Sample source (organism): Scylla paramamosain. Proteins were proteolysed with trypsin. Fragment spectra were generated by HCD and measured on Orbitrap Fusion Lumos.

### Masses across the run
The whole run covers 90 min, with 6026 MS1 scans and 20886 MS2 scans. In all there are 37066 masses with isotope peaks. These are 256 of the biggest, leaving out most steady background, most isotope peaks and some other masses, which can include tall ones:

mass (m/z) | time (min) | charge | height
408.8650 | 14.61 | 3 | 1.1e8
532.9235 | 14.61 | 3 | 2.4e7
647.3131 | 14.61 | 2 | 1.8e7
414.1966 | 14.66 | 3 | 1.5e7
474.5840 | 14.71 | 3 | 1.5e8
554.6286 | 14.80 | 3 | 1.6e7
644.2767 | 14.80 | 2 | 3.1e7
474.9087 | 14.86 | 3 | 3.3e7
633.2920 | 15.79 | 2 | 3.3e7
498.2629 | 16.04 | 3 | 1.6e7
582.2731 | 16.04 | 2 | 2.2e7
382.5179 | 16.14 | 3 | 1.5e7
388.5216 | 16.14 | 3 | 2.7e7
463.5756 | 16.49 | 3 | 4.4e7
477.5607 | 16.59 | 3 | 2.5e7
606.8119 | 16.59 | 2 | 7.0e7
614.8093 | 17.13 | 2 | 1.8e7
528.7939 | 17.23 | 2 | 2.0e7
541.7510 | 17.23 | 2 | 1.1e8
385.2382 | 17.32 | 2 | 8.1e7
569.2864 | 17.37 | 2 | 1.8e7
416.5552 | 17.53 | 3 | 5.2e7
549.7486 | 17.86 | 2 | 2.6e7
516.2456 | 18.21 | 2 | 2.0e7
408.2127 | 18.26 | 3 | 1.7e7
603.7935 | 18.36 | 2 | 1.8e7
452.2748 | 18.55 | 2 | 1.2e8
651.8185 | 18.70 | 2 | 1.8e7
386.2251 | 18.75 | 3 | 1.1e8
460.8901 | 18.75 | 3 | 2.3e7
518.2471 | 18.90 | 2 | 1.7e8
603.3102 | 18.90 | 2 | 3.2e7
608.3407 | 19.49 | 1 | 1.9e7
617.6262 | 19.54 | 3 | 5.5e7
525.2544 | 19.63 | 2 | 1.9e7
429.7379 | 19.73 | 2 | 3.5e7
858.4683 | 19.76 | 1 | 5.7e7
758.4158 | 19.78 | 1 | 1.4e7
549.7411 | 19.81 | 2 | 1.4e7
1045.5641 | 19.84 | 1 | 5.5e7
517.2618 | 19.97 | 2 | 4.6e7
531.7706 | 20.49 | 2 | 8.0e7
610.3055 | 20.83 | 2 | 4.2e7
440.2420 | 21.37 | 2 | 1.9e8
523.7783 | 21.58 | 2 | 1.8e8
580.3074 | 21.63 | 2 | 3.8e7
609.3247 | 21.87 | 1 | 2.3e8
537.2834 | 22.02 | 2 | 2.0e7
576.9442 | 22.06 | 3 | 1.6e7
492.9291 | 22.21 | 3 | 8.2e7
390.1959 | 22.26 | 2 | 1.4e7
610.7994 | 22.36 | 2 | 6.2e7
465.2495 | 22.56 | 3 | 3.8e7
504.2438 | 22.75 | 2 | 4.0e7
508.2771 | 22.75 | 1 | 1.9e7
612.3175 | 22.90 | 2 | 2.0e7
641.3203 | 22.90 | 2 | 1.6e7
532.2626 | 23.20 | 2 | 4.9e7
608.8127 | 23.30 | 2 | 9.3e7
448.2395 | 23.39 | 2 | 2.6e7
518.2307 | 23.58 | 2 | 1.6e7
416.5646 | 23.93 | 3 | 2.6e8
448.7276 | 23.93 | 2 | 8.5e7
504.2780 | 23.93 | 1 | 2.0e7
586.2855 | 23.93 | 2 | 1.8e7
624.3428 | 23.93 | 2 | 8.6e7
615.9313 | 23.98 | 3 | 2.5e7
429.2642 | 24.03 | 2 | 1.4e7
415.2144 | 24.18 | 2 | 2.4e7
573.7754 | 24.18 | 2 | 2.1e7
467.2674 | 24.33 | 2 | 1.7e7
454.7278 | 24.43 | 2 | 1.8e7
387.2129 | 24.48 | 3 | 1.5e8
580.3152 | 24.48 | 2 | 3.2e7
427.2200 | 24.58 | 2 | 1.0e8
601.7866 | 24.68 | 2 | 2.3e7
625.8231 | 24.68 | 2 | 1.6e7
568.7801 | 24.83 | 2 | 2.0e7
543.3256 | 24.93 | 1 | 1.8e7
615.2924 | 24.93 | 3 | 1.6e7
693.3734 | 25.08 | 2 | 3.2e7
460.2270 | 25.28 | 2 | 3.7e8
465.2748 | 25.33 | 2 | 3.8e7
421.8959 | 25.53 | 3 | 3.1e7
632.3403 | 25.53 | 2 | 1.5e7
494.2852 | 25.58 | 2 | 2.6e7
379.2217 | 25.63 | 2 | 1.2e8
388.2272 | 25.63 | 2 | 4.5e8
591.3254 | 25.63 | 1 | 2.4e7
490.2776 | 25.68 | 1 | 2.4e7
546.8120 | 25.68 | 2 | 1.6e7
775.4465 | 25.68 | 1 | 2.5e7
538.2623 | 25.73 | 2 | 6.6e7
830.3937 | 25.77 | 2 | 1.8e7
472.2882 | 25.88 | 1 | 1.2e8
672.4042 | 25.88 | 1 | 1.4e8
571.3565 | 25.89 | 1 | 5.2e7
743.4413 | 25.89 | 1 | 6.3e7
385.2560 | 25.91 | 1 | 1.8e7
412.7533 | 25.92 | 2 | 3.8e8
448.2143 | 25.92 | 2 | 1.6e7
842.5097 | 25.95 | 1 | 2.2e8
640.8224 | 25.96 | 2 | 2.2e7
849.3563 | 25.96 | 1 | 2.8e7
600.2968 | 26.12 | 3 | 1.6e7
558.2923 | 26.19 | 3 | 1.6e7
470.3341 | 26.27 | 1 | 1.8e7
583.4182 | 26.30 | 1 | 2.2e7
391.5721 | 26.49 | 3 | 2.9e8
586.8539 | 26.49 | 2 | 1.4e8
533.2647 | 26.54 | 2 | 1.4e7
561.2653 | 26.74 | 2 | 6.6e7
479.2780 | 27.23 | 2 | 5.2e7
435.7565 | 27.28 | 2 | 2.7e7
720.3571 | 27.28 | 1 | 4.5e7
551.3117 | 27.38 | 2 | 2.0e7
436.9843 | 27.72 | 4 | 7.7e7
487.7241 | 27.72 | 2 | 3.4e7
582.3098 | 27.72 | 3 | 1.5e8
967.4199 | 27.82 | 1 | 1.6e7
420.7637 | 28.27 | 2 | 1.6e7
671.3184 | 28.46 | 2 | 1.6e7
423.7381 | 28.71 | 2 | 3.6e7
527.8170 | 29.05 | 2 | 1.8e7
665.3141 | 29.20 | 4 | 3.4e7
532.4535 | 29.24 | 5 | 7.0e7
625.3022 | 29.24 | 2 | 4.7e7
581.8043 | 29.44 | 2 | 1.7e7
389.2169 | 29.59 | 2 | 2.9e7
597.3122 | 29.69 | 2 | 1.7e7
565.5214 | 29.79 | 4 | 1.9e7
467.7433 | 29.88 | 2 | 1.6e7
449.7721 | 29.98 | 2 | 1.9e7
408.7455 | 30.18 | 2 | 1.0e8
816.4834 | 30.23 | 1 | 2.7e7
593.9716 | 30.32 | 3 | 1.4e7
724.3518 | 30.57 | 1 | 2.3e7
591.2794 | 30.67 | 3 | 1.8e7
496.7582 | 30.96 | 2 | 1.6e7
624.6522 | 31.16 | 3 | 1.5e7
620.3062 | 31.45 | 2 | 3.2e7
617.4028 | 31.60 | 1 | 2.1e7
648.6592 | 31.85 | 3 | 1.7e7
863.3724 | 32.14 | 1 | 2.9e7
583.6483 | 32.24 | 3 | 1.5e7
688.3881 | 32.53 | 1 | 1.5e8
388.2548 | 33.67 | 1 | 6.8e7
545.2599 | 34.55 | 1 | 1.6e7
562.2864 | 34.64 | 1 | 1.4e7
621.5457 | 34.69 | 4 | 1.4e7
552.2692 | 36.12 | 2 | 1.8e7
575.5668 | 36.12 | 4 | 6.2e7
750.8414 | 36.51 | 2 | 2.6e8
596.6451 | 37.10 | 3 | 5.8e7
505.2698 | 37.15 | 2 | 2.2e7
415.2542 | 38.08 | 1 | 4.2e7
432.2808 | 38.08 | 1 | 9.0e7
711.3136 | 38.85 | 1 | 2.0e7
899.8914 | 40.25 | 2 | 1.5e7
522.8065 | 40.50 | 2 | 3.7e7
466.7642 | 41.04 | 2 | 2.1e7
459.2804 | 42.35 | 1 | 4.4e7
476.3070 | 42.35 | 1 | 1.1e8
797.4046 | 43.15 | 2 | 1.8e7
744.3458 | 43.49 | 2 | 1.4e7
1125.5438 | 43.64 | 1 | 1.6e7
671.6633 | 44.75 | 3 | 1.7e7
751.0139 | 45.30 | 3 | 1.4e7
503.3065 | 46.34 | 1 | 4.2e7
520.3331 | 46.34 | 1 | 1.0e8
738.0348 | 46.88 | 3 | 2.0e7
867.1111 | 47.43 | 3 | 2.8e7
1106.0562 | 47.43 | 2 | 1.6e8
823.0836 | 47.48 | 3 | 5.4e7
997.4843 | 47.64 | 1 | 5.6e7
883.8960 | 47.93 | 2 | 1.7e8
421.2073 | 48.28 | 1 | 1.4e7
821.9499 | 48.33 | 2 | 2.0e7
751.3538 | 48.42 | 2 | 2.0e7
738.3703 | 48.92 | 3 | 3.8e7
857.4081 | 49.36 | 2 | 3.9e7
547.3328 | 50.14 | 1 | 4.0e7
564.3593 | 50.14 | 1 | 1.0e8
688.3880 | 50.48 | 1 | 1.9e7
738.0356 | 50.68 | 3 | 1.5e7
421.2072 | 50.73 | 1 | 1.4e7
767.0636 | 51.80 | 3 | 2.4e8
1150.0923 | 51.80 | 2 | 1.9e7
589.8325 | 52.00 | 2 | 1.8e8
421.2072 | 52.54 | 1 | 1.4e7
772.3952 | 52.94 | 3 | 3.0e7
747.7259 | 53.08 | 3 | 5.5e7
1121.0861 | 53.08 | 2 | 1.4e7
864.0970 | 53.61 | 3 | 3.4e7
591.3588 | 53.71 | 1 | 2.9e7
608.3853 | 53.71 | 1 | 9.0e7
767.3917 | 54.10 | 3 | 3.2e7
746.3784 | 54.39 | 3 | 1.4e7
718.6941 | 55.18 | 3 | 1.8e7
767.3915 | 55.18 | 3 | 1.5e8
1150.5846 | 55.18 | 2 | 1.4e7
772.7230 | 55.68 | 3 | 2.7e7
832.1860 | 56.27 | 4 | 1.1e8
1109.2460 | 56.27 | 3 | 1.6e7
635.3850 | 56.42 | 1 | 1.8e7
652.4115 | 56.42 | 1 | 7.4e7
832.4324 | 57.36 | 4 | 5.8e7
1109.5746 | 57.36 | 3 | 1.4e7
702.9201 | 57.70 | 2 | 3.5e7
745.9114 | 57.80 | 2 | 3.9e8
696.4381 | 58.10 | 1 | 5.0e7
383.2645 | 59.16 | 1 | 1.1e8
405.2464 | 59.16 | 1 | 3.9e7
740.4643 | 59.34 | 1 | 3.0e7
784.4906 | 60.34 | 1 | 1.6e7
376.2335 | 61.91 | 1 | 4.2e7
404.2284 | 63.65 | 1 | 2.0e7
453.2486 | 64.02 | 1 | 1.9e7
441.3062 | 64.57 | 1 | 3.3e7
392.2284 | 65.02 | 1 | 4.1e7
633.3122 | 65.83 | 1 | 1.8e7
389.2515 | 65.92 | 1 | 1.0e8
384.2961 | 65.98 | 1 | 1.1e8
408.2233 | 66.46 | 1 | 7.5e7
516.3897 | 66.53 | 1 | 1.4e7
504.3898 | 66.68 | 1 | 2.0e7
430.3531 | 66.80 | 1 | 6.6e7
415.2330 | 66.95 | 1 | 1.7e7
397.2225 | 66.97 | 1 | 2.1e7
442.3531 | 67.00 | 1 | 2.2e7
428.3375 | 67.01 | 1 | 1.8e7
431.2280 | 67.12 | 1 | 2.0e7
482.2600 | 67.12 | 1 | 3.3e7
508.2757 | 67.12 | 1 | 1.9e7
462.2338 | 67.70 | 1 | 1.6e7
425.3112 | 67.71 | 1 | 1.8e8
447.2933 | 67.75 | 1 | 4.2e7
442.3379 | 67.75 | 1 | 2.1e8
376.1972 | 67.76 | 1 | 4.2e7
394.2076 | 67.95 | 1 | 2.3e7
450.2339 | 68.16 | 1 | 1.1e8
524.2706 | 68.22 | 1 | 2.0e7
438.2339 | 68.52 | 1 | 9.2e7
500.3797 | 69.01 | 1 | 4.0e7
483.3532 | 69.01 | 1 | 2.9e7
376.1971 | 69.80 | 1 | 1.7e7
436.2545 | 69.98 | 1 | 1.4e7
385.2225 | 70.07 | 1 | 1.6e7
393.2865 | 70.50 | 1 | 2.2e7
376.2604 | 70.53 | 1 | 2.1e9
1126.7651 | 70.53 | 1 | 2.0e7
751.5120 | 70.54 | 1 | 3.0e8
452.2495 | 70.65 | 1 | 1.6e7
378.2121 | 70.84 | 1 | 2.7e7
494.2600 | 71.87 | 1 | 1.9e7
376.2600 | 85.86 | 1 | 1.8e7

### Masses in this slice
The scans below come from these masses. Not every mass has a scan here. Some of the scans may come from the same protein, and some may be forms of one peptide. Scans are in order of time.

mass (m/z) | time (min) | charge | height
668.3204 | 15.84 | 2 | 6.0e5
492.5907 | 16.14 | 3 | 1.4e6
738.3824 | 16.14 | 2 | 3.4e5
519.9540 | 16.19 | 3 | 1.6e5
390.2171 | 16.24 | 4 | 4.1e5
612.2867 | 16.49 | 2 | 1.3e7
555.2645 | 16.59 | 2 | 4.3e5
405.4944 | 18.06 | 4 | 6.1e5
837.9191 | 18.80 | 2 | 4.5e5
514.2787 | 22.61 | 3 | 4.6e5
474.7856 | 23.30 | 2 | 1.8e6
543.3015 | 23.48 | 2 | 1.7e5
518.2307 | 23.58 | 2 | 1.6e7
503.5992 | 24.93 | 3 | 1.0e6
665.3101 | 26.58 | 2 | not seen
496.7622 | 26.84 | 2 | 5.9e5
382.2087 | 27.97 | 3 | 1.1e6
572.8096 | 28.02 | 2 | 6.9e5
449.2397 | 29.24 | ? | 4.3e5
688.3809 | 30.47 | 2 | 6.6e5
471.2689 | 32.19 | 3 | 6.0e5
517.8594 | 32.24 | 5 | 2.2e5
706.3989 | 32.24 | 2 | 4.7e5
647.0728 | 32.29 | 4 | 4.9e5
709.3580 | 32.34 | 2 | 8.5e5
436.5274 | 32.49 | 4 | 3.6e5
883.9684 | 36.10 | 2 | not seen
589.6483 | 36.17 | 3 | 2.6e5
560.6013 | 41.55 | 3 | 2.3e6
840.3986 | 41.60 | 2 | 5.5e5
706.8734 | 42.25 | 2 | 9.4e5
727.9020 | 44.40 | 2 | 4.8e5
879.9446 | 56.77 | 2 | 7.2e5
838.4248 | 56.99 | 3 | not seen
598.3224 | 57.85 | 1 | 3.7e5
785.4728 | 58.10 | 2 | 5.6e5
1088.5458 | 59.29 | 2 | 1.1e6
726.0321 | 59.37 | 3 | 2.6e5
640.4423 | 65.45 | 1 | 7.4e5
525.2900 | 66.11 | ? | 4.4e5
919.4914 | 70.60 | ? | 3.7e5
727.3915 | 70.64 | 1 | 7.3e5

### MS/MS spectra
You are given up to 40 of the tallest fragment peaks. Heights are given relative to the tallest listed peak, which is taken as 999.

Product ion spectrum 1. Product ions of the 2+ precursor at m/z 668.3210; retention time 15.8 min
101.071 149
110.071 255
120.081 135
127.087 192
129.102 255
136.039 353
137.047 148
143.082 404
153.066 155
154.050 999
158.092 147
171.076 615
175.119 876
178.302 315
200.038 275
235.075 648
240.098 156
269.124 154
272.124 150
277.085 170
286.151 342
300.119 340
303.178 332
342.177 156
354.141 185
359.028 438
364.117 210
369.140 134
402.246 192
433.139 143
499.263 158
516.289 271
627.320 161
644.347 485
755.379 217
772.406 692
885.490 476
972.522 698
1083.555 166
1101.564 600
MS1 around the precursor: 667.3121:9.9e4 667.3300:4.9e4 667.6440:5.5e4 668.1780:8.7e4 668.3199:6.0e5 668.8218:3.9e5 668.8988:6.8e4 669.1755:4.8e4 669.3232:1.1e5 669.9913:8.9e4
Interpretation: SM[+15.9949]ESLQQNVQR
Match confidence: 99%
Alternative assignments: none close
Peak assignments:
- 101.071: imm. Q
- 158.092: y1-NH3
- 171.076: b2-CH4SO
- 175.119: y1
- 235.075: b2
- 277.085: int(M[+15.9949]E)
- 286.151: y2-NH3
- 300.119: b3-CH4SO
- 303.178: y2
- 342.177: int(QNV)
- 364.117: b3
- 402.246: y3
- 433.139: b4-H2O
- 499.263: y4-NH3
- 516.289: y4
- 627.320: y5-NH3
- 644.347: y5
- 755.379: y6-NH3
- 772.406: y6
- 885.490: y7
- 972.522: y8
- 1083.555: y9-H2O
- 1101.564: y9

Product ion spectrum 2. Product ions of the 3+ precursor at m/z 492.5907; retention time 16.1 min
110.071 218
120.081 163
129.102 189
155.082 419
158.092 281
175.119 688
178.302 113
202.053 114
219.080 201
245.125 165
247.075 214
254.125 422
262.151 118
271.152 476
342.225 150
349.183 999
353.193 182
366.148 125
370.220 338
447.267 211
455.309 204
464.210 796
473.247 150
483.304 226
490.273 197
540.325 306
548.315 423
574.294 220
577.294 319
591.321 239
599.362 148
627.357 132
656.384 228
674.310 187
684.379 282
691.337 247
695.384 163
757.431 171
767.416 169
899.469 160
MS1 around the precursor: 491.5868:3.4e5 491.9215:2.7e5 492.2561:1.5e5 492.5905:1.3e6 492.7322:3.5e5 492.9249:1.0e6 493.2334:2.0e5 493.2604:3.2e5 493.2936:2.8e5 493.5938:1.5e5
Interpretation: NRVIGSGTNLDSSR
Match confidence: 99%
Alternative assignments: none close
Peak assignments:
- 158.092: y1-NH3
- 175.119: y1
- 245.125: y2-NH3
- 254.125: b2-NH3
- 262.151: y2
- 271.152: b2
- 342.225: a3
- 349.183: y3
- 353.193: b3-NH3
- 370.220: b3
- 455.309: a4
- 464.210: y4
- 483.304: b4
- 540.325: b5
- 577.294: y5
- 599.362: a6
- 627.357: b6
- 656.384: a7
- 674.310: y6-NH3
- 684.379: b7
- 691.337: y6
- 767.416: b8-H2O
- 899.469: b9

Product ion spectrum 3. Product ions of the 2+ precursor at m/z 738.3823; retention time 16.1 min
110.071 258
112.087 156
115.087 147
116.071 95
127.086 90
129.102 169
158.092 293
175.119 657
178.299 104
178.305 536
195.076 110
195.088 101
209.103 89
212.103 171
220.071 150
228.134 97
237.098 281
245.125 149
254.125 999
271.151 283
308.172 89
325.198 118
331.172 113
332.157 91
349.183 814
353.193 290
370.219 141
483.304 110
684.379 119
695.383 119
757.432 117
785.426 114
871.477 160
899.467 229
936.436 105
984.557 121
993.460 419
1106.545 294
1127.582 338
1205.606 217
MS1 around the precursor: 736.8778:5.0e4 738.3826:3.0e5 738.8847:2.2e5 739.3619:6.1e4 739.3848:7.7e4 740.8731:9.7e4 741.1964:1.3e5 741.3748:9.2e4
Same neutral mass as scan 2, in a different charge state and at about the same time. The peaks in common include that scan's b2, b3, b4, b7, b9, y1 and y3.
Interpretation: NRVIGSGTNLDSSR
Match confidence: 99%
Alternative assignments: none close
Peak assignments:
- 112.087: imm. R-NH3
- 158.092: y1-NH3
- 175.119: y1
- 228.134: int(NL)
- 245.125: y2-NH3
- 254.125: b2-NH3
- 271.151: b2
- 331.172: y3-H2O
- 332.157: y3-NH3
- 349.183: y3
- 353.193: b3-NH3
- 370.219: b3
- 483.304: b4
- 684.379: b7
- 757.432: a8
- 785.426: b8
- 871.477: a9
- 899.467: b9
- 936.436: y9
- 993.460: y10
- 1106.545: y11
- 1127.582: b11
- 1205.606: y12

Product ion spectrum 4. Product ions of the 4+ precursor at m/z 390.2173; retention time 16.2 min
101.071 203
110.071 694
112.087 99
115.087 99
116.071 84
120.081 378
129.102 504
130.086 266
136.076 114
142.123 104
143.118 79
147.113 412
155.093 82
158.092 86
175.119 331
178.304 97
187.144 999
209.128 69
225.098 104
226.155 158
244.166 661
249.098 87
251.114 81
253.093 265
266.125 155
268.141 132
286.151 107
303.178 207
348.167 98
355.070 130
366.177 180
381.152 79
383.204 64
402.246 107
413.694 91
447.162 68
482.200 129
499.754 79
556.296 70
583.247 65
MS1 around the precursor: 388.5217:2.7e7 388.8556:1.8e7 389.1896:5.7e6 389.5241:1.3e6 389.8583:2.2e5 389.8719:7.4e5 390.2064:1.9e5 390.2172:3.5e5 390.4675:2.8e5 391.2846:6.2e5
Interpretation: QREGESRLSLVQR
Match confidence: 90%
Alternative assignments: none close
Peak assignments:
- 101.071: a1
- 112.087: imm. R-NH3
- 158.092: y1-NH3
- 175.119: y1
- 268.141: b2-NH3
- 286.151: y2-NH3
- 303.178: y2
- 402.246: y3
- 413.694: b7-NH3 2+
- 583.247: b5-NH3

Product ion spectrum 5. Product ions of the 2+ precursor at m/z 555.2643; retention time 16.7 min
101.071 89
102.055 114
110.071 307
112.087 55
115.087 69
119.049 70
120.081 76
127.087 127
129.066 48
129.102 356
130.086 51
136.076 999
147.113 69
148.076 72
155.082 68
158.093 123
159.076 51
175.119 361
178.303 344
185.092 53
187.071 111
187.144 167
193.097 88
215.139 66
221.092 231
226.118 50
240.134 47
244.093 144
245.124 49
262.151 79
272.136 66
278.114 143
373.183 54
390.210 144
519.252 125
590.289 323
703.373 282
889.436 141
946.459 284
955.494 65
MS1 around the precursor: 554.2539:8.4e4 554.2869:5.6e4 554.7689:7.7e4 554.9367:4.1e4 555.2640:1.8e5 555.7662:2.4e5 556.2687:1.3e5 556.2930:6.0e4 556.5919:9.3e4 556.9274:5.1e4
Interpretation: YGGELAEQSR
Match confidence: 99%
Alternative assignments: none close
Peak assignments:
- 101.071: imm. Q
- 102.055: imm. E
- 112.087: imm. R-NH3
- 136.076: imm. Y
- 158.093: y1-NH3
- 159.076: int(GE-CO)
- 175.119: y1
- 187.071: int(GE)
- 193.097: a2
- 221.092: b2
- 244.093: int(GGE)
- 245.124: y2-NH3
- 262.151: y2
- 278.114: b3
- 373.183: y3-NH3
- 390.210: y3
- 519.252: y4
- 590.289: y5
- 703.373: y6
- 889.436: y8
- 946.459: y9

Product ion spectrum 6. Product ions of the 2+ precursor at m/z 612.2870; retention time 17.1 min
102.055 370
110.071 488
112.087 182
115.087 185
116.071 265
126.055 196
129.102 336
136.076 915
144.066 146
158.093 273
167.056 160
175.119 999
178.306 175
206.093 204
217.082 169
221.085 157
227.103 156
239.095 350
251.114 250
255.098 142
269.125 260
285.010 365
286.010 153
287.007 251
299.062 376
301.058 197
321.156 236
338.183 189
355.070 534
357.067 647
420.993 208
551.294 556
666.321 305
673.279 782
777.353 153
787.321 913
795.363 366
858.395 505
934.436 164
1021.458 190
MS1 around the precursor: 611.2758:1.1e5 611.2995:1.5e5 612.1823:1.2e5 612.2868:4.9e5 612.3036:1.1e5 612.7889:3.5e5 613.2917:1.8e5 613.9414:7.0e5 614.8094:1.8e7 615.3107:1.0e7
Interpretation: ESDPRSDVYR
Match confidence: 55%
Alternative assignments: none close
Peak assignments:
- 102.055: a1
- 112.087: imm. R-NH3
- 136.076: imm. Y
- 158.093: y1-NH3
- 175.119: y1
- 217.082: b2
- 321.156: y2-NH3
- 338.183: y2
- 787.321: b7

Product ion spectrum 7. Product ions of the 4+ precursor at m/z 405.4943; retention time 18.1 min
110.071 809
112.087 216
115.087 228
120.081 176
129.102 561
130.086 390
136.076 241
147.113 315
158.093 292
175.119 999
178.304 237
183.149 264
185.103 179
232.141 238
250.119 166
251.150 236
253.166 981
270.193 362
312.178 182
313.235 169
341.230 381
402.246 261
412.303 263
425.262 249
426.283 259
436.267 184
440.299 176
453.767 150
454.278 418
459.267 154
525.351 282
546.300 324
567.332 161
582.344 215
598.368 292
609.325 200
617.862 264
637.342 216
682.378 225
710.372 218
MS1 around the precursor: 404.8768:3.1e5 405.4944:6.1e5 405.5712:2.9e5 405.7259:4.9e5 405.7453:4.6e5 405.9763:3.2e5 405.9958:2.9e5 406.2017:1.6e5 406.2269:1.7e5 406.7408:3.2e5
Interpretation: IRPSVTHRPFAPIK
Match confidence: 60%
Alternative assignments: none close
Peak assignments:
- 110.071: imm. H
- 112.087: imm. R-NH3
- 120.081: imm. F
- 129.102: y1-H2O
- 130.086: y1-NH3
- 147.113: y1
- 175.119: b3-H2O 2+
- 253.166: b2-NH3
- 270.193: b2
- 426.283: a4
- 436.267: b4-H2O
- 454.278: b4
- 617.862: y11-H2O 2+

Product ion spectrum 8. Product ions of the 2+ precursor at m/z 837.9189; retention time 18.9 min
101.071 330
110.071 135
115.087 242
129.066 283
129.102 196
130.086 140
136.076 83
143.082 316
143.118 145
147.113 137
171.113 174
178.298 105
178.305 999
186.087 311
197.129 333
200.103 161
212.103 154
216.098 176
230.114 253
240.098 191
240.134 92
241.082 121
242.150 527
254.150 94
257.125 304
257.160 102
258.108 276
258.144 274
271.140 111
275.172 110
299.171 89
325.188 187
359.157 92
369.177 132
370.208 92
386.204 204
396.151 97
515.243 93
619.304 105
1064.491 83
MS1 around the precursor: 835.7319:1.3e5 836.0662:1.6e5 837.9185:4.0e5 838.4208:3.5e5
Interpretation: AAVAGQLTQESSQEQK
Match confidence: 90%
Alternative assignments: none close
Peak assignments:
- 101.071: imm. Q
- 115.087: a2
- 129.102: y1-H2O
- 130.086: y1-NH3
- 143.082: b2
- 147.113: y1
- 242.150: b3
- 257.125: int(AGQ)
- 257.160: y2-H2O
- 258.144: y2-NH3
- 275.172: y2
- 299.171: int(GQL)
- 359.157: int(TQE)
- 370.208: b5
- 386.204: y3-H2O
- 515.243: y4-NH3
- 619.304: y5
- 1064.491: y9

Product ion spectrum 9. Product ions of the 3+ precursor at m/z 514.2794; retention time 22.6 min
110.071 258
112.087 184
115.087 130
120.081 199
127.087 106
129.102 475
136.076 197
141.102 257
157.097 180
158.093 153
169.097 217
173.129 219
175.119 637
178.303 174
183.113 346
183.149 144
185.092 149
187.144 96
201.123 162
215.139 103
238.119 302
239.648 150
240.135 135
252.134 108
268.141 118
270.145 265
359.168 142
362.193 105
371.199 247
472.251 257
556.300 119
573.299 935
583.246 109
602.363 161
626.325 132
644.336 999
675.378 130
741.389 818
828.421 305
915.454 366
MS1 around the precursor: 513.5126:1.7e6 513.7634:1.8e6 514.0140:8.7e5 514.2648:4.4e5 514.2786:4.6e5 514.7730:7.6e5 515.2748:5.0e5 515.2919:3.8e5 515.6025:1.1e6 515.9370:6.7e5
Interpretation: [-17.0265]-QREGESRLSLVQR
Match confidence: 90%
Alternative assignments: none close
Peak assignments:
- 112.087: imm. R-NH3
- 158.093: y1-NH3
- 175.119: y1
- 268.141: b2
- 583.246: b5
- 602.363: y5

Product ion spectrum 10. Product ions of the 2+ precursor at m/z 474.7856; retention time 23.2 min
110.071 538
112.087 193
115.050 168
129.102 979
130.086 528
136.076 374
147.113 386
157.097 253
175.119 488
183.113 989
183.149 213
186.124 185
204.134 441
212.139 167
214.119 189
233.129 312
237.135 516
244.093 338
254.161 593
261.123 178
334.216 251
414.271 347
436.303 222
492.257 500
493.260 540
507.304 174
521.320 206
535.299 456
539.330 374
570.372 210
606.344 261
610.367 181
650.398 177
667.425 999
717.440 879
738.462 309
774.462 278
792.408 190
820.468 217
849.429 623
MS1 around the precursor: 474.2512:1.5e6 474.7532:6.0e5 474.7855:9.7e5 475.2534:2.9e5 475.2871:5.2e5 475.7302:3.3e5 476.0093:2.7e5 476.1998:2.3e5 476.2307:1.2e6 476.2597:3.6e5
Interpretation: [-17.0265]-QVAPRPLGK
Match confidence: 99%
Alternative assignments: none close
Peak assignments:
- 112.087: imm. R-NH3
- 129.102: y1-H2O
- 130.086: y1-NH3
- 147.113: y1
- 183.113: a2
- 186.124: y2-H2O
- 204.134: y2
- 334.216: y6 2+
- 414.271: y4
- 507.304: a5
- 521.320: int(PRPLG)
- 535.299: b5
- 570.372: y5
- 650.398: y6-NH3
- 667.425: y6
- 738.462: y7

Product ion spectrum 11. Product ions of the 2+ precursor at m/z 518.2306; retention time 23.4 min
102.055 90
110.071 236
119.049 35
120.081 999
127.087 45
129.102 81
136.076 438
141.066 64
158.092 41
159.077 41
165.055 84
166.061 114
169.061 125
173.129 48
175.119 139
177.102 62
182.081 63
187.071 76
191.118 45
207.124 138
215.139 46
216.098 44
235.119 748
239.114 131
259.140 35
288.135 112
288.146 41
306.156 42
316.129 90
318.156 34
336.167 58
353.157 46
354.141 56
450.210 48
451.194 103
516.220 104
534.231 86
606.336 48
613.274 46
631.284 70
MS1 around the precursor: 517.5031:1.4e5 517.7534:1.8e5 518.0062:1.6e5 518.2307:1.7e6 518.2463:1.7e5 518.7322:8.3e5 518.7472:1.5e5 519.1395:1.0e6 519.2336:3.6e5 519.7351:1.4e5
Interpretation: unidentified

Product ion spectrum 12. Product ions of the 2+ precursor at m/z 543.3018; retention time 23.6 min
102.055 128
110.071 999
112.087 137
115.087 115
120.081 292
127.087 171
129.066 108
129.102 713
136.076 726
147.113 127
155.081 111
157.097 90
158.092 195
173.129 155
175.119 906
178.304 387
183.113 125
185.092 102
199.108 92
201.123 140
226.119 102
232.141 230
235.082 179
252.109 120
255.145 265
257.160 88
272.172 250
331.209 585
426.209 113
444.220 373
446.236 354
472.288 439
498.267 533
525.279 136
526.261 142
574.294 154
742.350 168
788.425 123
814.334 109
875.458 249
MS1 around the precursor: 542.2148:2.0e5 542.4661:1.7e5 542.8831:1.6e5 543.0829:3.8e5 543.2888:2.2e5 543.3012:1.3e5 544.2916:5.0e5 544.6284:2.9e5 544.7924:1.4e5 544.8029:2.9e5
Interpretation: LPSTLTNPSR
Match confidence: 90%
Alternative assignments: none close
Peak assignments:
- 112.087: imm. R-NH3
- 158.092: y1-NH3
- 175.119: y1
- 574.294: y5
- 788.425: y7
- 875.458: y8

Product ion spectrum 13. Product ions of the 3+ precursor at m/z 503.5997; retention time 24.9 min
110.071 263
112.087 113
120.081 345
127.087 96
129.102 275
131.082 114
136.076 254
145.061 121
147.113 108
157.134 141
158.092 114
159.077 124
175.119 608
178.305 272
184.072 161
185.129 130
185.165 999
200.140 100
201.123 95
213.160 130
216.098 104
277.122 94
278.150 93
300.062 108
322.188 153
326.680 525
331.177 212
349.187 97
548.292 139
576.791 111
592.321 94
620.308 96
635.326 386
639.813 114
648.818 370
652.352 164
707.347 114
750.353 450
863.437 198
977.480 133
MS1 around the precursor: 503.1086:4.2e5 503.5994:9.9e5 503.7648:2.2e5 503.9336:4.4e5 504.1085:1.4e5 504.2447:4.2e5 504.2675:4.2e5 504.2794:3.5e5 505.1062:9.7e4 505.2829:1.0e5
Interpretation: VIGSGTNLDSSRFR
Match confidence: 90%
Alternative assignments: none close
Peak assignments:
- 112.087: imm. R-NH3
- 120.081: imm. F
- 131.082: int(GT-CO)
- 145.061: int(GS)
- 158.092: y1-NH3
- 159.077: int(GT)
- 175.119: y1
- 185.165: a2
- 213.160: b2
- 216.098: int(TN)
- 322.188: y2
- 326.680: y5 2+
- 548.292: y4-NH3
- 576.791: y10 2+
- 620.308: y11 2+
- 635.326: y5-NH3
- 639.813: y12-H2O 2+
- 648.818: y12 2+
- 652.352: y5
- 750.353: y6-NH3
- 863.437: y7-NH3
- 977.480: y8-NH3

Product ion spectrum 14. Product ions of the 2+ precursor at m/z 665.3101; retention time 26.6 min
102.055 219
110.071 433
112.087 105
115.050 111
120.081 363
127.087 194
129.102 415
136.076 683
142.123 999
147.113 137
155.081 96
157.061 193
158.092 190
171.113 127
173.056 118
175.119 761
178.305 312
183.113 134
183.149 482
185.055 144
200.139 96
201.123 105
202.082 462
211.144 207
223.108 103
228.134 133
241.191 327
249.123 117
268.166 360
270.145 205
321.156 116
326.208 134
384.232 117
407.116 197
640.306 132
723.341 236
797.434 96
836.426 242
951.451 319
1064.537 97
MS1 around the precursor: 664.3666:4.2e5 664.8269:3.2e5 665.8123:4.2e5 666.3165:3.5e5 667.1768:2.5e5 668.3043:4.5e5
Interpretation: SNLDLM[+15.9949]NTSYR
Match confidence: 90%
Alternative assignments: none close
Peak assignments:
- 112.087: imm. R-NH3
- 136.076: imm. Y
- 158.092: y1-NH3
- 175.119: y1
- 185.055: b2-NH3
- 202.082: b2
- 321.156: y2-NH3
- 640.306: y5
- 723.341: y6-CH4SO
- 836.426: y7-CH4SO
- 951.451: y8-CH4SO
- 1064.537: y9-CH4SO

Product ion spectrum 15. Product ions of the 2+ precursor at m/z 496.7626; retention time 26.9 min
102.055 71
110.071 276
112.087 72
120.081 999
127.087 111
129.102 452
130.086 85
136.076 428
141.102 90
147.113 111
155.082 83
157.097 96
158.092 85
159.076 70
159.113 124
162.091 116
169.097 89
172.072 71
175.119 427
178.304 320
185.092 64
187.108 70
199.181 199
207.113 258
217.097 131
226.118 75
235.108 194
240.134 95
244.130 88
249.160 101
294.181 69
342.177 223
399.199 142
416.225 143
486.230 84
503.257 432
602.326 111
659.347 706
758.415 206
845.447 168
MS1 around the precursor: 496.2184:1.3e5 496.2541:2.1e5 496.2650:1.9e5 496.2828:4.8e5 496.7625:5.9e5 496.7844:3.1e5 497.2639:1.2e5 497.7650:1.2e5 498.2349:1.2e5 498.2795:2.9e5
Interpretation: FSVGVSGPSR
Match confidence: 99%
Alternative assignments: none close
Peak assignments:
- 112.087: imm. R-NH3
- 120.081: imm. F
- 127.087: int(GP-CO)
- 129.102: int(VG-CO)
- 155.082: int(GP)
- 157.097: int(VG)
- 158.092: y1-NH3
- 159.113: int(SV-CO)
- 169.097: int(SV-H2O)
- 175.119: y1
- 185.092: int(PS)
- 187.108: int(SV)
- 207.113: a2
- 217.097: b2-H2O
- 226.118: int(SVG-H2O)
- 235.108: b2
- 244.130: int(SVG)
- 342.177: y3-NH3
- 399.199: y4-NH3
- 416.225: y4
- 486.230: y5-NH3
- 503.257: y5
- 602.326: y6
- 659.347: y7
- 758.415: y8
- 845.447: y9

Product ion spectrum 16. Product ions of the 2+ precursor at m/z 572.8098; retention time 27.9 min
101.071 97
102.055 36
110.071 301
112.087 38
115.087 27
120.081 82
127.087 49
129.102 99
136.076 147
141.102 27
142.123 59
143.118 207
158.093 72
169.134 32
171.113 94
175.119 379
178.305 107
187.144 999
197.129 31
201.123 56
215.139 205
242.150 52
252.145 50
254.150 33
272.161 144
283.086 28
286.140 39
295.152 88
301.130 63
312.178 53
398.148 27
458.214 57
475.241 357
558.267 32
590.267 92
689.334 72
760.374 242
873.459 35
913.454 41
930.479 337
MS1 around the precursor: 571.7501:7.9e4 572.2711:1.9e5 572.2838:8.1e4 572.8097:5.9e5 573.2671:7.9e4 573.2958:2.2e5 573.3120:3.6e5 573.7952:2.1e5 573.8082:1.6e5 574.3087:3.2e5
Interpretation: TIGIAVDYHR
Match confidence: 99%
Alternative assignments: none close
Peak assignments:
- 110.071: imm. H
- 112.087: imm. R-NH3
- 136.076: imm. Y
- 143.118: int(IG-CO)
- 158.093: y1-NH3
- 171.113: int(IG)
- 175.119: y1
- 187.144: a2
- 197.129: b2-H2O
- 215.139: b2
- 242.150: int(GIA)
- 254.150: b3-H2O
- 272.161: b3
- 286.140: int(AVD)
- 295.152: y2-NH3
- 301.130: int(YH)
- 312.178: y2
- 458.214: y3-NH3
- 475.241: y3
- 590.267: y4
- 689.334: y5
- 760.374: y6
- 873.459: y7
- 913.454: y8-NH3
- 930.479: y8

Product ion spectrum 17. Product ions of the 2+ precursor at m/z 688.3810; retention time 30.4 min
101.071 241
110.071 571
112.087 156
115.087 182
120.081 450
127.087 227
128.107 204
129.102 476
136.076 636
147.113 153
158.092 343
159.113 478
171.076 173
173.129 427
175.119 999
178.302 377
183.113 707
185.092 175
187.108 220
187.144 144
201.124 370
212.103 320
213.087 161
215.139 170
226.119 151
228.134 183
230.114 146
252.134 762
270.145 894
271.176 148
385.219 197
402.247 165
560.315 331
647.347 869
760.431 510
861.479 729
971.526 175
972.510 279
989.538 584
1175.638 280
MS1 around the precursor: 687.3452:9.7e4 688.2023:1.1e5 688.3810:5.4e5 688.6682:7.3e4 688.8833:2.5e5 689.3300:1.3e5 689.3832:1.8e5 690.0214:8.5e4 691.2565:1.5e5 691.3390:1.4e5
Interpretation: VTSVQTLSGTGGLR
Match confidence: 99%
Alternative assignments: none close
Peak assignments:
- 101.071: imm. Q
- 112.087: imm. R-NH3
- 158.092: y1-NH3
- 159.113: int(SV-CO)
- 173.129: a2
- 175.119: y1
- 183.113: b2-H2O
- 187.108: int(SV)
- 187.144: int(TL-CO)
- 201.124: b2
- 212.103: int(QT-H2O)
- 215.139: int(TL)
- 228.134: int(VQ)
- 230.114: int(QT)
- 270.145: b3-H2O
- 271.176: y2-NH3
- 385.219: y4-NH3
- 402.247: y4
- 560.315: y6
- 647.347: y7
- 760.431: y8
- 861.479: y9
- 971.526: y10-H2O
- 972.510: y10-NH3
- 989.538: y10
- 1175.638: y12

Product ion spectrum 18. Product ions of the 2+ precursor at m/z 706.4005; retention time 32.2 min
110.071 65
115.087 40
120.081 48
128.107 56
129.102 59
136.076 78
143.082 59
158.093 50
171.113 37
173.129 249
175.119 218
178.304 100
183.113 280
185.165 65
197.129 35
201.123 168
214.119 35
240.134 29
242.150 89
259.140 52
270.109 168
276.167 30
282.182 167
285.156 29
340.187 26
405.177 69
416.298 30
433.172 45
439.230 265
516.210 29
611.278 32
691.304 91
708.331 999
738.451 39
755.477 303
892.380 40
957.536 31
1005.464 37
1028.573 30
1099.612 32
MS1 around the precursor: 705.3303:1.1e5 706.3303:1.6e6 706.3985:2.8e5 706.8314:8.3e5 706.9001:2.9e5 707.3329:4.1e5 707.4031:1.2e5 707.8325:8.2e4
Interpretation: AAVAAASDPLEKLR
Match confidence: 99%
Alternative assignments: none close
Peak assignments:
- 115.087: a2
- 143.082: b2
- 158.093: y1-NH3
- 175.119: y1
- 214.119: int(AAA)
- 242.150: b3
- 340.187: int(PLE)
- 416.298: y3
- 738.451: y6-NH3
- 755.477: y6
- 957.536: y8
- 1028.573: y9
- 1099.612: y10

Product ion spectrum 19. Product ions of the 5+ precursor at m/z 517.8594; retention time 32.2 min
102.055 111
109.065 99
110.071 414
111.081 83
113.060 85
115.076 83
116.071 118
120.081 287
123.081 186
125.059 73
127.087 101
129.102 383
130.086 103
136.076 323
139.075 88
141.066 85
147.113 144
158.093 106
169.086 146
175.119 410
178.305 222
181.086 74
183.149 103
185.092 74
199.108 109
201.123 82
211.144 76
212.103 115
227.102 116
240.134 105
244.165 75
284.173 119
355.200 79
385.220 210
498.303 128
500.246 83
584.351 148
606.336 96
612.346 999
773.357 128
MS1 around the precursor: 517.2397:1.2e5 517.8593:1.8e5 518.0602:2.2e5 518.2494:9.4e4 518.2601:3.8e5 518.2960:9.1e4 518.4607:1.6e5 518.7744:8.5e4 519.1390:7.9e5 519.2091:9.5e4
Interpretation: LRDLNPLVGTAEDPEKYNEM[+15.9949]HK
Match confidence: 90%
Alternative assignments: none close
Peak assignments:
- 102.055: imm. E
- 110.071: imm. H
- 127.087: b2-NH3 2+
- 129.102: y1-H2O
- 130.086: y1-NH3
- 136.076: imm. Y
- 147.113: y1
- 284.173: y2
- 355.200: b6 2+
- 385.220: b3
- 498.303: b4
- 584.351: a5
- 612.346: b5
- 773.357: y6-CH4SO

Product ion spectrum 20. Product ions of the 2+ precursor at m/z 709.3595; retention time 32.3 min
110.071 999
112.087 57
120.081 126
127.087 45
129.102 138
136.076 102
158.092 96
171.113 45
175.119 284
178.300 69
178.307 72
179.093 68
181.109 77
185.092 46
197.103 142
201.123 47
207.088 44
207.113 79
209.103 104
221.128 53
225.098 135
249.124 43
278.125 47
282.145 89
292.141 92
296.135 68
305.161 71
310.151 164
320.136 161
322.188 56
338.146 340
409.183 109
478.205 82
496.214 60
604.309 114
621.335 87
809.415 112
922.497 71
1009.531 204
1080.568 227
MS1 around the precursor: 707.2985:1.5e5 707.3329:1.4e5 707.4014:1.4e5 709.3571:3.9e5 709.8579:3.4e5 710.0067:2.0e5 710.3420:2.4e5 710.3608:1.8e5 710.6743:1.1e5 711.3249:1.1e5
Interpretation: [+42.0106]-ASHASLTSPTTFR
Match confidence: 99%
Alternative assignments: none close
Peak assignments:
- 110.071: imm. H
- 112.087: imm. R-NH3
- 120.081: imm. F
- 158.092: y1-NH3
- 175.119: y1
- 181.109: int(HA-CO)
- 185.092: int(SP)
- 197.103: int(SH-CO)
- 201.123: int(SL)
- 207.088: int(SH-H2O)
- 209.103: int(HA)
- 221.128: int(TF-CO)
- 225.098: int(SH)
- 249.124: int(TF)
- 278.125: int(SHA-H2O)
- 296.135: int(SHA)
- 305.161: y2-NH3
- 310.151: a3
- 320.136: b3-H2O
- 322.188: y2
- 338.146: b3
- 409.183: b4
- 478.205: b5-H2O
- 496.214: b5
- 604.309: y5-NH3
- 621.335: y5
- 809.415: y7
- 922.497: y8
- 1009.531: y9
- 1080.568: y10

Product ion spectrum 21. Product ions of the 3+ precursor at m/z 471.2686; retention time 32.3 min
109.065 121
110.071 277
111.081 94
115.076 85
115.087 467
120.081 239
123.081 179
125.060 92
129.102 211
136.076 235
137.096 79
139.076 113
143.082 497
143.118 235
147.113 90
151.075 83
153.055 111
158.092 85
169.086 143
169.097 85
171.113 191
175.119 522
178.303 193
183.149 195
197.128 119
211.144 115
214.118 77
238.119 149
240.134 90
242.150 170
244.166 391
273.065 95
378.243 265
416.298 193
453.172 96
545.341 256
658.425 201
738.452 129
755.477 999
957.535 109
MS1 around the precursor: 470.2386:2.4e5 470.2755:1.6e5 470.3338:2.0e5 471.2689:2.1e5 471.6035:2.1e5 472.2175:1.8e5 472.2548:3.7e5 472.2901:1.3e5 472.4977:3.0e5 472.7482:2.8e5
Same neutral mass as scan 18, at another charge and at about the same time. Recurring here: scan 18's b2, b3, y1, y3, y6 and y8.
Interpretation: AAVAAASDPLEKLR
Match confidence: 99%
Alternative assignments: none close
Peak assignments:
- 115.087: a2
- 143.082: b2
- 143.118: int(AV-CO)
- 158.092: y1-NH3
- 171.113: int(AV)
- 175.119: y1
- 183.149: int(PL-CO)
- 211.144: int(PL)
- 214.118: int(AAA)
- 242.150: b3
- 378.243: y6 2+
- 416.298: y3
- 545.341: y4
- 658.425: y5
- 738.452: y6-NH3
- 755.477: y6
- 957.535: y8

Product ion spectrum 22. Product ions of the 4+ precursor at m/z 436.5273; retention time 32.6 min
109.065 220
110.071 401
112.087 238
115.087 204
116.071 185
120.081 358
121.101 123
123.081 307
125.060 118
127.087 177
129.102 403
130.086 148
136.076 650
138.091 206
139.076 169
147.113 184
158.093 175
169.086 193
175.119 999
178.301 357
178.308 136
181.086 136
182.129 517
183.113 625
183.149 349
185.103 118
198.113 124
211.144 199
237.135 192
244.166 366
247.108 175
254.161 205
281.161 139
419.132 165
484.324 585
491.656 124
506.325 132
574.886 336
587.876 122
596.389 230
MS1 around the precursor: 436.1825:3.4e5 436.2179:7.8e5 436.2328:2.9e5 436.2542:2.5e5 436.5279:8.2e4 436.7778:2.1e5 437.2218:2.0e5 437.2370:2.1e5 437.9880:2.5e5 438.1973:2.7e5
Interpretation: QVAPRPLGK[+43.0058]LRPIVR
Match confidence: 25%
Alternative assignments: [+43.0058]-QVAPRPLGKLRPIVR (prob. 10%)
Localization is not certain.
Peak assignments, assuming the first:
- 112.087: imm. R-NH3
- 158.093: y1-NH3
- 175.119: y1
- 281.161: b3-H2O
- 484.324: y4
- 587.876: y10-NH3 2+
- 596.389: y10 2+

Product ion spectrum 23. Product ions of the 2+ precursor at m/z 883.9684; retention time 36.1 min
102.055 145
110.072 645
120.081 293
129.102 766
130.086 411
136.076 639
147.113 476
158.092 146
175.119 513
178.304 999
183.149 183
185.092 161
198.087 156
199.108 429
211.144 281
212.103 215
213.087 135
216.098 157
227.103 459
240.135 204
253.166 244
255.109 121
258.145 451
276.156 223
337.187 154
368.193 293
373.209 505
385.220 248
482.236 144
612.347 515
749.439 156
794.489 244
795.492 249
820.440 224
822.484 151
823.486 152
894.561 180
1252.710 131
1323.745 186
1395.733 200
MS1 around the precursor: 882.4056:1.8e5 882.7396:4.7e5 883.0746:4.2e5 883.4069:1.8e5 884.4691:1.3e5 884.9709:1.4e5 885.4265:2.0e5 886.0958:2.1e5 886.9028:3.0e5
Compared with scan 19, this peptide measures about 818.34 Da lighter. The peaks in common include scan 19's b3, b5 and y1.
Interpretation: LRDLNPLVGTAEDPEK
Match confidence: 90%
Alternative assignments: none close
Peak assignments:
- 102.055: imm. E
- 129.102: y1-H2O
- 130.086: y1-NH3
- 147.113: y1
- 253.166: b2-NH3
- 258.145: y2-H2O
- 276.156: y2
- 368.193: b3-NH3
- 373.209: y3
- 385.220: b3
- 612.347: b5
- 794.489: a7
- 795.492: a7 13C
- 822.484: b7
- 823.486: b7 13C

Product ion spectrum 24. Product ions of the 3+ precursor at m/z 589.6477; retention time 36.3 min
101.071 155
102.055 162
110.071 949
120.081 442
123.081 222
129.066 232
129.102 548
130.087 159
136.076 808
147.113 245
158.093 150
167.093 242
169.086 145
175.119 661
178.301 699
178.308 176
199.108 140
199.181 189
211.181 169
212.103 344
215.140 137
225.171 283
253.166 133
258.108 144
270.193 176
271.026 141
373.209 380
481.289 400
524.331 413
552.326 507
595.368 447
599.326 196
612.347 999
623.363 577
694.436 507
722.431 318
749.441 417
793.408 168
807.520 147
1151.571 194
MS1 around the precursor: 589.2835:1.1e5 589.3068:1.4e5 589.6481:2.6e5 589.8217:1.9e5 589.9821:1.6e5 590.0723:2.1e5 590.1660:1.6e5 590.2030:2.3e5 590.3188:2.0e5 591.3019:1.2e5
Same neutral mass as scan 23, in a different charge state and at about the same time. Recurring here: scan 23's b5, y1 and y3.
Interpretation: LRDLNPLVGTAEDPEK
Match confidence: 90%
Alternative assignments: none close
Peak assignments:
- 102.055: imm. E
- 129.102: y1-H2O
- 130.087: y1-NH3
- 147.113: y1
- 253.166: b2-NH3
- 270.193: b2
- 373.209: y3
- 612.347: b5

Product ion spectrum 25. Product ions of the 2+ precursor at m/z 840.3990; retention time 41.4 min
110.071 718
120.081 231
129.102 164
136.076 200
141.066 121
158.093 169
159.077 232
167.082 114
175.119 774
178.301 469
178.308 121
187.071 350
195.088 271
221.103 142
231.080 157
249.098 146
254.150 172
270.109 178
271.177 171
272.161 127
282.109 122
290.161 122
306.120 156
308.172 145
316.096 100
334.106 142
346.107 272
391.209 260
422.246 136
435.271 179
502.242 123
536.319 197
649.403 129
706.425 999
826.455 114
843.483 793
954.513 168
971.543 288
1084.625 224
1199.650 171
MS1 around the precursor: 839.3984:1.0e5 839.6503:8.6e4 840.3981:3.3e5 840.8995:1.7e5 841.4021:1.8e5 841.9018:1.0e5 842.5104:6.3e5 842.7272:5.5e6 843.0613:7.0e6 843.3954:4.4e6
Interpretation: GEM[+15.9949]M[+15.9949]DLQHGLTFLR
Match confidence: 99%
Alternative assignments: none close
Peak assignments:
- 110.071: imm. H
- 120.081: imm. F
- 158.093: y1-NH3
- 159.077: a2
- 175.119: y1
- 187.071: b2
- 195.088: int(HG)
- 254.150: int(GLT-H2O)
- 270.109: b3-CH4SO
- 271.177: y2-NH3
- 272.161: int(GLT)
- 308.172: int(HGL)
- 316.096: b3-H2O
- 334.106: b3
- 422.246: y7 2+
- 435.271: y3
- 536.319: y4
- 649.403: y5
- 706.425: y6
- 826.455: y7-NH3
- 843.483: y7
- 954.513: y8-NH3
- 971.543: y8
- 1084.625: y9
- 1199.650: y10

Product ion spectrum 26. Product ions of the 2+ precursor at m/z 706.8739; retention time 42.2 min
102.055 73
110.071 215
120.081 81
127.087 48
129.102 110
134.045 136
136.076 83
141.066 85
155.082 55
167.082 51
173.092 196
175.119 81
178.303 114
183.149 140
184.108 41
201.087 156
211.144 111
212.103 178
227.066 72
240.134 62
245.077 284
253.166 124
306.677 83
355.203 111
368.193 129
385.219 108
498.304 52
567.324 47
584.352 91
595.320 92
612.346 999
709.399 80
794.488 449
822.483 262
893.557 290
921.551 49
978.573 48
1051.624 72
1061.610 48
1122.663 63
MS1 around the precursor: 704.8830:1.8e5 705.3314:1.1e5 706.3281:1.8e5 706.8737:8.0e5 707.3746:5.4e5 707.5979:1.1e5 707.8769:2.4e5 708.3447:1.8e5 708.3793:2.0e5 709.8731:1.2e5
Against scan 23, the neutral mass is about 354.19 Da lighter. Recurring here: scan 23's b3, b5 and b7.
Interpretation: LRDLNPLVGTAED
Match confidence: 99%
Alternative assignments: none close
Peak assignments:
- 102.055: imm. E
- 134.045: y1
- 155.082: int(TA-H2O)
- 173.092: int(TA)
- 183.149: int(PL-CO)
- 184.108: int(NP-CO)
- 201.087: int(AE)
- 211.144: int(PL)
- 212.103: int(NP)
- 245.077: y2-H2O
- 253.166: b2-NH3
- 355.203: b6 2+
- 368.193: b3-NH3
- 385.219: b3
- 498.304: b4
- 567.324: b11-NH3 2+
- 584.352: a5
- 595.320: b5-NH3
- 612.346: b5
- 709.399: b6
- 794.488: a7
- 822.483: b7
- 893.557: a8
- 921.551: b8
- 978.573: b9
- 1061.610: b10-H2O

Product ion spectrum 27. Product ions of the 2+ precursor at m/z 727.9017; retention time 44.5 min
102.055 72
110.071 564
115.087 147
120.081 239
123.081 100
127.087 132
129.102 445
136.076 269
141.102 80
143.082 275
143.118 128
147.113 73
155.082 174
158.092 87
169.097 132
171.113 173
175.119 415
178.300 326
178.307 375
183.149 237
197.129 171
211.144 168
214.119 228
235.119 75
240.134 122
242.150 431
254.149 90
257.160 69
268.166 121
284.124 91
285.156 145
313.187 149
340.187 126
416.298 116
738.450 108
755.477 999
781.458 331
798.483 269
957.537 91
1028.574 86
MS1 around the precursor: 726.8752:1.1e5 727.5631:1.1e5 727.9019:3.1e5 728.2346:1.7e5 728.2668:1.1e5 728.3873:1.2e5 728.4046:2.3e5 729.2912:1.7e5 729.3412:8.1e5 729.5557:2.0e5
Interpretation: unknown

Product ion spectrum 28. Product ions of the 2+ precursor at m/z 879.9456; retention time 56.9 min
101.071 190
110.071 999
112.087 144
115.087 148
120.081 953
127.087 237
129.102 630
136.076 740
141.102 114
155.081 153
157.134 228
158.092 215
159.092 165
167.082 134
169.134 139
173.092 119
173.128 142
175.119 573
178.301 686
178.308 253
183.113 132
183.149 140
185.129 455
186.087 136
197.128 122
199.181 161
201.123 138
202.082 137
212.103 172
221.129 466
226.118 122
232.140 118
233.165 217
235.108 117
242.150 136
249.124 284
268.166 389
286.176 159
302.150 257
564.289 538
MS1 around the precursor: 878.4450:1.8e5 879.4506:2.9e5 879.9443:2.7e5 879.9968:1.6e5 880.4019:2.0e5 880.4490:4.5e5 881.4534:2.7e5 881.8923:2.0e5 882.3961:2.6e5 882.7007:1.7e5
Interpretation: IATFILNSGYDFGQGR
Match confidence: 90%
Alternative assignments: none close
Peak assignments:
- 101.071: imm. Q
- 112.087: imm. R-NH3
- 120.081: imm. F
- 136.076: imm. Y
- 157.134: a2
- 158.092: y1-NH3
- 175.119: y1
- 185.129: b2
- 232.140: y2
- 268.166: b3-H2O
- 286.176: b3
- 564.289: y5

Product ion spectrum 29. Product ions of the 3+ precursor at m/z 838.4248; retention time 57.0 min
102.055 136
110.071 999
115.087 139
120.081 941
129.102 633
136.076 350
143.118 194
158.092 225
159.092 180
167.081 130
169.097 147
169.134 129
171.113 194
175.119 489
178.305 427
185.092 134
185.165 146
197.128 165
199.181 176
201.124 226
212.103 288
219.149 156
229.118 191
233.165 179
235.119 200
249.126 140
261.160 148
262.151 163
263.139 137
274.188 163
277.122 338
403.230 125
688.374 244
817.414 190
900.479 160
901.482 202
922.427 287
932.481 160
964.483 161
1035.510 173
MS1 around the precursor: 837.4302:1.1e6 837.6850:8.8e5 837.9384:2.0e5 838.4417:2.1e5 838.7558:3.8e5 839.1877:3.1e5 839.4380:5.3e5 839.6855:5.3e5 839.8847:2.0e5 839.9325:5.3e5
Interpretation: not identified
Some peaks fit a peptide that may have been co-isolated: TPNHLETELVLDSTFESLQNAR [z=3] - y1 175.119, y6 688.374, y7 817.414, b8 922.427, y8 964.483, b9 1035.510

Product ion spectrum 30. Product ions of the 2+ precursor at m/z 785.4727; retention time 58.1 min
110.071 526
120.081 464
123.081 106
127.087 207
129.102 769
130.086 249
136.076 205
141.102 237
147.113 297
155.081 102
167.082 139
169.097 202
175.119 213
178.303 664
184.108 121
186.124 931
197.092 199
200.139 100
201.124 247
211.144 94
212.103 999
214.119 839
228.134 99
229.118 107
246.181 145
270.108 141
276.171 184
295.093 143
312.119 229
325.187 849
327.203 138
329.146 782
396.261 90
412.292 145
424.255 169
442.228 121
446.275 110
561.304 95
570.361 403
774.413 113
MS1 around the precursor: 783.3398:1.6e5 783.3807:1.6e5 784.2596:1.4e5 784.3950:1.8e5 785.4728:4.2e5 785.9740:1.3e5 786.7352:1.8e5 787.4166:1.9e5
Interpretation: NVDIFKGIIPNLVK
Match confidence: 99%
Alternative assignments: none close
Peak assignments:
- 120.081: imm. F
- 129.102: y1-H2O
- 130.086: y1-NH3
- 147.113: y1
- 186.124: a2
- 197.092: b2-NH3
- 214.119: b2
- 246.181: y2
- 312.119: b3-NH3
- 325.187: int(IPN)
- 327.203: int(NLV)
- 329.146: b3
- 412.292: int(KGII)
- 424.255: int(PNLV)
- 442.228: b4
- 446.275: int(IFKG)
- 570.361: y5
- 774.413: b7

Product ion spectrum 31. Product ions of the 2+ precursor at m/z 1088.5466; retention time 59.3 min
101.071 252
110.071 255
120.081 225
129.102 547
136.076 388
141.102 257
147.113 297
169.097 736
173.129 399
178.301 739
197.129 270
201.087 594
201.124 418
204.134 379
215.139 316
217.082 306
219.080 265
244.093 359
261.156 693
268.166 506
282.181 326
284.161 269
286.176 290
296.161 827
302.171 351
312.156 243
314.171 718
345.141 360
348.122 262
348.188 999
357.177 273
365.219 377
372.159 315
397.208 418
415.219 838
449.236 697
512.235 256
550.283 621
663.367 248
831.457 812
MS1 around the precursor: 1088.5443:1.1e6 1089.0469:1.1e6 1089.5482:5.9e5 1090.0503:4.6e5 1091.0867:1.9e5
Interpretation: [+42.0106]-ASLTDQLM[+15.9949]AEVQPALTTSGGK
Match confidence: 99%
Alternative assignments: none close
Peak assignments:
- 101.071: imm. Q
- 129.102: y1-H2O
- 141.102: int(PA-CO)
- 147.113: y1
- 169.097: int(PA)
- 173.129: int(SL-CO)
- 197.129: int(LT-H2O)
- 201.087: b2
- 201.124: int(SL)
- 204.134: y2
- 215.139: int(LT)
- 217.082: int(TD)
- 219.080: int(M[+15.9949]A)
- 244.093: int(DQ)
- 261.156: y3
- 282.181: int(PAL)
- 284.161: int(SLT-H2O)
- 286.176: a3
- 296.161: b3-H2O
- 302.171: int(SLT)
- 314.171: b3
- 345.141: int(TDQ)
- 348.122: int(M[+15.9949]AE)
- 348.188: y4
- 357.177: int(DQL)
- 397.208: b4-H2O
- 415.219: b4
- 449.236: y5
- 512.235: b5-H2O
- 550.283: y6
- 663.367: y7
- 831.457: y9

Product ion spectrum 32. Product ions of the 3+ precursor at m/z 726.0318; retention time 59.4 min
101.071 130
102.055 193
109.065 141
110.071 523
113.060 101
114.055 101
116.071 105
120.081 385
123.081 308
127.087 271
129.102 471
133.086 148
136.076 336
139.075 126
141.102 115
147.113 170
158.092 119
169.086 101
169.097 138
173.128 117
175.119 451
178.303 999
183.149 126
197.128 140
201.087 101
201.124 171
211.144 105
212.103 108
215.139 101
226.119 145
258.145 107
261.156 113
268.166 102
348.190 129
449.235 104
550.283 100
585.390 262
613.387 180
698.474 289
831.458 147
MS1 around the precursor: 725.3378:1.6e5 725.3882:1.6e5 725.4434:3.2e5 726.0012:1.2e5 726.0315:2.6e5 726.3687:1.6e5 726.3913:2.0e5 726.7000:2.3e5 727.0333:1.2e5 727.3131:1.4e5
The same neutral mass as scan 31, at another charge and at about the same time. The peaks in common include that scan's b2, y1, y3, y4, y5, y6 and y9.
Interpretation: [+42.0106]-ASLTDQLM[+15.9949]AEVQPALTTSGGK
Match confidence: 90%
Alternative assignments: none close
Peak assignments:
- 101.071: imm. Q
- 102.055: imm. E
- 114.055: b1
- 129.102: y1-H2O
- 147.113: y1
- 201.087: b2
- 261.156: y3
- 348.190: y4
- 449.235: y5
- 550.283: y6
- 831.458: y9

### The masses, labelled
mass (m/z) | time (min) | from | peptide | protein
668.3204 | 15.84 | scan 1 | SM[+15.9949]ESLQQNVQR | Large ribosomal subunit protein eL13 (A0AAW0UMQ4)
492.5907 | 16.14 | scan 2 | NRVIGSGTNLDSSR | L-lactate dehydrogenase (A0AAW0UXI5)
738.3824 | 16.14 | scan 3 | NRVIGSGTNLDSSR | L-lactate dehydrogenase (A0AAW0UXI5)
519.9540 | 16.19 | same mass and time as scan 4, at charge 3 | QREGESRLSLVQR | L-lactate dehydrogenase (A0AAW0UXI5)
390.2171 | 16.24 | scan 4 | QREGESRLSLVQR | L-lactate dehydrogenase (A0AAW0UXI5)
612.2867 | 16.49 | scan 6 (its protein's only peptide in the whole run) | ESDPRSDVYR (uncertain) | ZP domain-containing protein (A0AAW0SVS9), if the peptide is right (rests on one peptide)
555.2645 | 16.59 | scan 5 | YGGELAEQSR | Endoplasmic reticulum transmembrane protein (A0AAW0ULD1)
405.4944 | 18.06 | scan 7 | IRPSVTHRPFAPIK (uncertain) | Homogentisate 1,2-dioxygenase (A0AAW0SU86), if the peptide is right
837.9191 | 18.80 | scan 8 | AAVAGQLTQESSQEQK | 2-oxo-4-hydroxy-4-carboxy-5-ureidoimidazoline decarboxylase (A0AAW0T759)
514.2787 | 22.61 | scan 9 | [-17.0265]-QREGESRLSLVQR | L-lactate dehydrogenase (A0AAW0UXI5)
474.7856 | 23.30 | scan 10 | [-17.0265]-QVAPRPLGK | Large ribosomal subunit protein eL13 (A0AAW0UMQ4)
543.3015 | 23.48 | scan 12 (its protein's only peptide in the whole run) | LPSTLTNPSR | V-type proton ATPase subunit S1/VOA1 transmembrane domain-containing protein (A0AAW0TVI9) (rests on one peptide)
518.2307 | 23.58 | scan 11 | not assigned | -
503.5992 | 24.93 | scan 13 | VIGSGTNLDSSRFR | L-lactate dehydrogenase (A0AAW0UXI5)
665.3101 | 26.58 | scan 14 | SNLDLM[+15.9949]NTSYR | 2-oxo-4-hydroxy-4-carboxy-5-ureidoimidazoline decarboxylase (A0AAW0T759)
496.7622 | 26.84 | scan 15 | FSVGVSGPSR | Homogentisate 1,2-dioxygenase (A0AAW0SU86)
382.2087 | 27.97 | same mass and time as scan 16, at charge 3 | TIGIAVDYHR | Large ribosomal subunit protein eL13 (A0AAW0UMQ4)
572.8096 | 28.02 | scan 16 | TIGIAVDYHR | Large ribosomal subunit protein eL13 (A0AAW0UMQ4)
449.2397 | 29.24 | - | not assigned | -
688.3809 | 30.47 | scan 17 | VTSVQTLSGTGGLR | Aspartate aminotransferase (A0AAW0SMC7)
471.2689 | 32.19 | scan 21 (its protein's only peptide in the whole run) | AAVAAASDPLEKLR | EF-hand domain-containing protein (A0AAW0SU72) (rests on one peptide)
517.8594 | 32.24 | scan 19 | LRDLNPLVGTAEDPEKYNEM[+15.9949]HK | L-lactate dehydrogenase (A0AAW0UXI5)
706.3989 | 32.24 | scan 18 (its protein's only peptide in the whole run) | AAVAAASDPLEKLR | EF-hand domain-containing protein (A0AAW0SU72) (rests on one peptide)
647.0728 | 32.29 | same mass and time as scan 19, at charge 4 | LRDLNPLVGTAEDPEKYNEM[+15.9949]HK | L-lactate dehydrogenase (A0AAW0UXI5)
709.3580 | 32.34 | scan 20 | [+42.0106]-ASHASLTSPTTFR | 2-oxo-4-hydroxy-4-carboxy-5-ureidoimidazoline decarboxylase (A0AAW0T759)
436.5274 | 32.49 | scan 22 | QVAPRPLGK[+43.0058]LRPIVR (only a guess) | Large ribosomal subunit protein eL13 (A0AAW0UMQ4), if the peptide is right
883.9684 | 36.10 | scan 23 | LRDLNPLVGTAEDPEK | L-lactate dehydrogenase (A0AAW0UXI5)
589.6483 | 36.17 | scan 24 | LRDLNPLVGTAEDPEK | L-lactate dehydrogenase (A0AAW0UXI5)
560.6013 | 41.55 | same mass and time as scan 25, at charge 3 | GEM[+15.9949]M[+15.9949]DLQHGLTFLR | L-lactate dehydrogenase (A0AAW0UXI5)
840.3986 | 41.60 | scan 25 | GEM[+15.9949]M[+15.9949]DLQHGLTFLR | L-lactate dehydrogenase (A0AAW0UXI5)
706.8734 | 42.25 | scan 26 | LRDLNPLVGTAED | L-lactate dehydrogenase (A0AAW0UXI5)
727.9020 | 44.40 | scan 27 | not assigned | -
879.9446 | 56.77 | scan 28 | IATFILNSGYDFGQGR | ATP synthase subunit gamma (A0AAW0T0H7)
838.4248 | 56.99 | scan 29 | not assigned | -
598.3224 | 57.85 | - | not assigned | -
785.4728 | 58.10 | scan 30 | NVDIFKGIIPNLVK | L-lactate dehydrogenase (A0AAW0UXI5)
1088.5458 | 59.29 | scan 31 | [+42.0106]-ASLTDQLM[+15.9949]AEVQPALTTSGGK | L-lactate dehydrogenase (A0AAW0UXI5)
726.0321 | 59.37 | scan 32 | [+42.0106]-ASLTDQLM[+15.9949]AEVQPALTTSGGK | L-lactate dehydrogenase (A0AAW0UXI5)
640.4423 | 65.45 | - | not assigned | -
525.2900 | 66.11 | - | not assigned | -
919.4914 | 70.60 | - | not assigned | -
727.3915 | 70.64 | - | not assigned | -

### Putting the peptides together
- Scans 1, 10 and 16: 3 peptides of Large ribosomal subunit protein eL13 (O3P69_002885, A0AAW0UMQ4). These scans cover residues 84-92, 131-140 and 144-154 of its 250 residues. Scan 22 may belong here too.
- Scans 2, 3, 4, 9, 13, 19, 23, 24, 25, 26, 30, 31 and 32: 9 peptides of L-lactate dehydrogenase (O3P69_000461, A0AAW0UXI5). These scans cover residues 53-73, 111-124, 151-177, 207-222 and 262-283 of its 383 residues.
- Scans 8, 14 and 20: 3 peptides of 2-oxo-4-hydroxy-4-carboxy-5-ureidoimidazoline decarboxylase (O3P69_011517, A0AAW0T759). These scans cover residues 2-14, 86-101 and 114-124 of its 186 residues.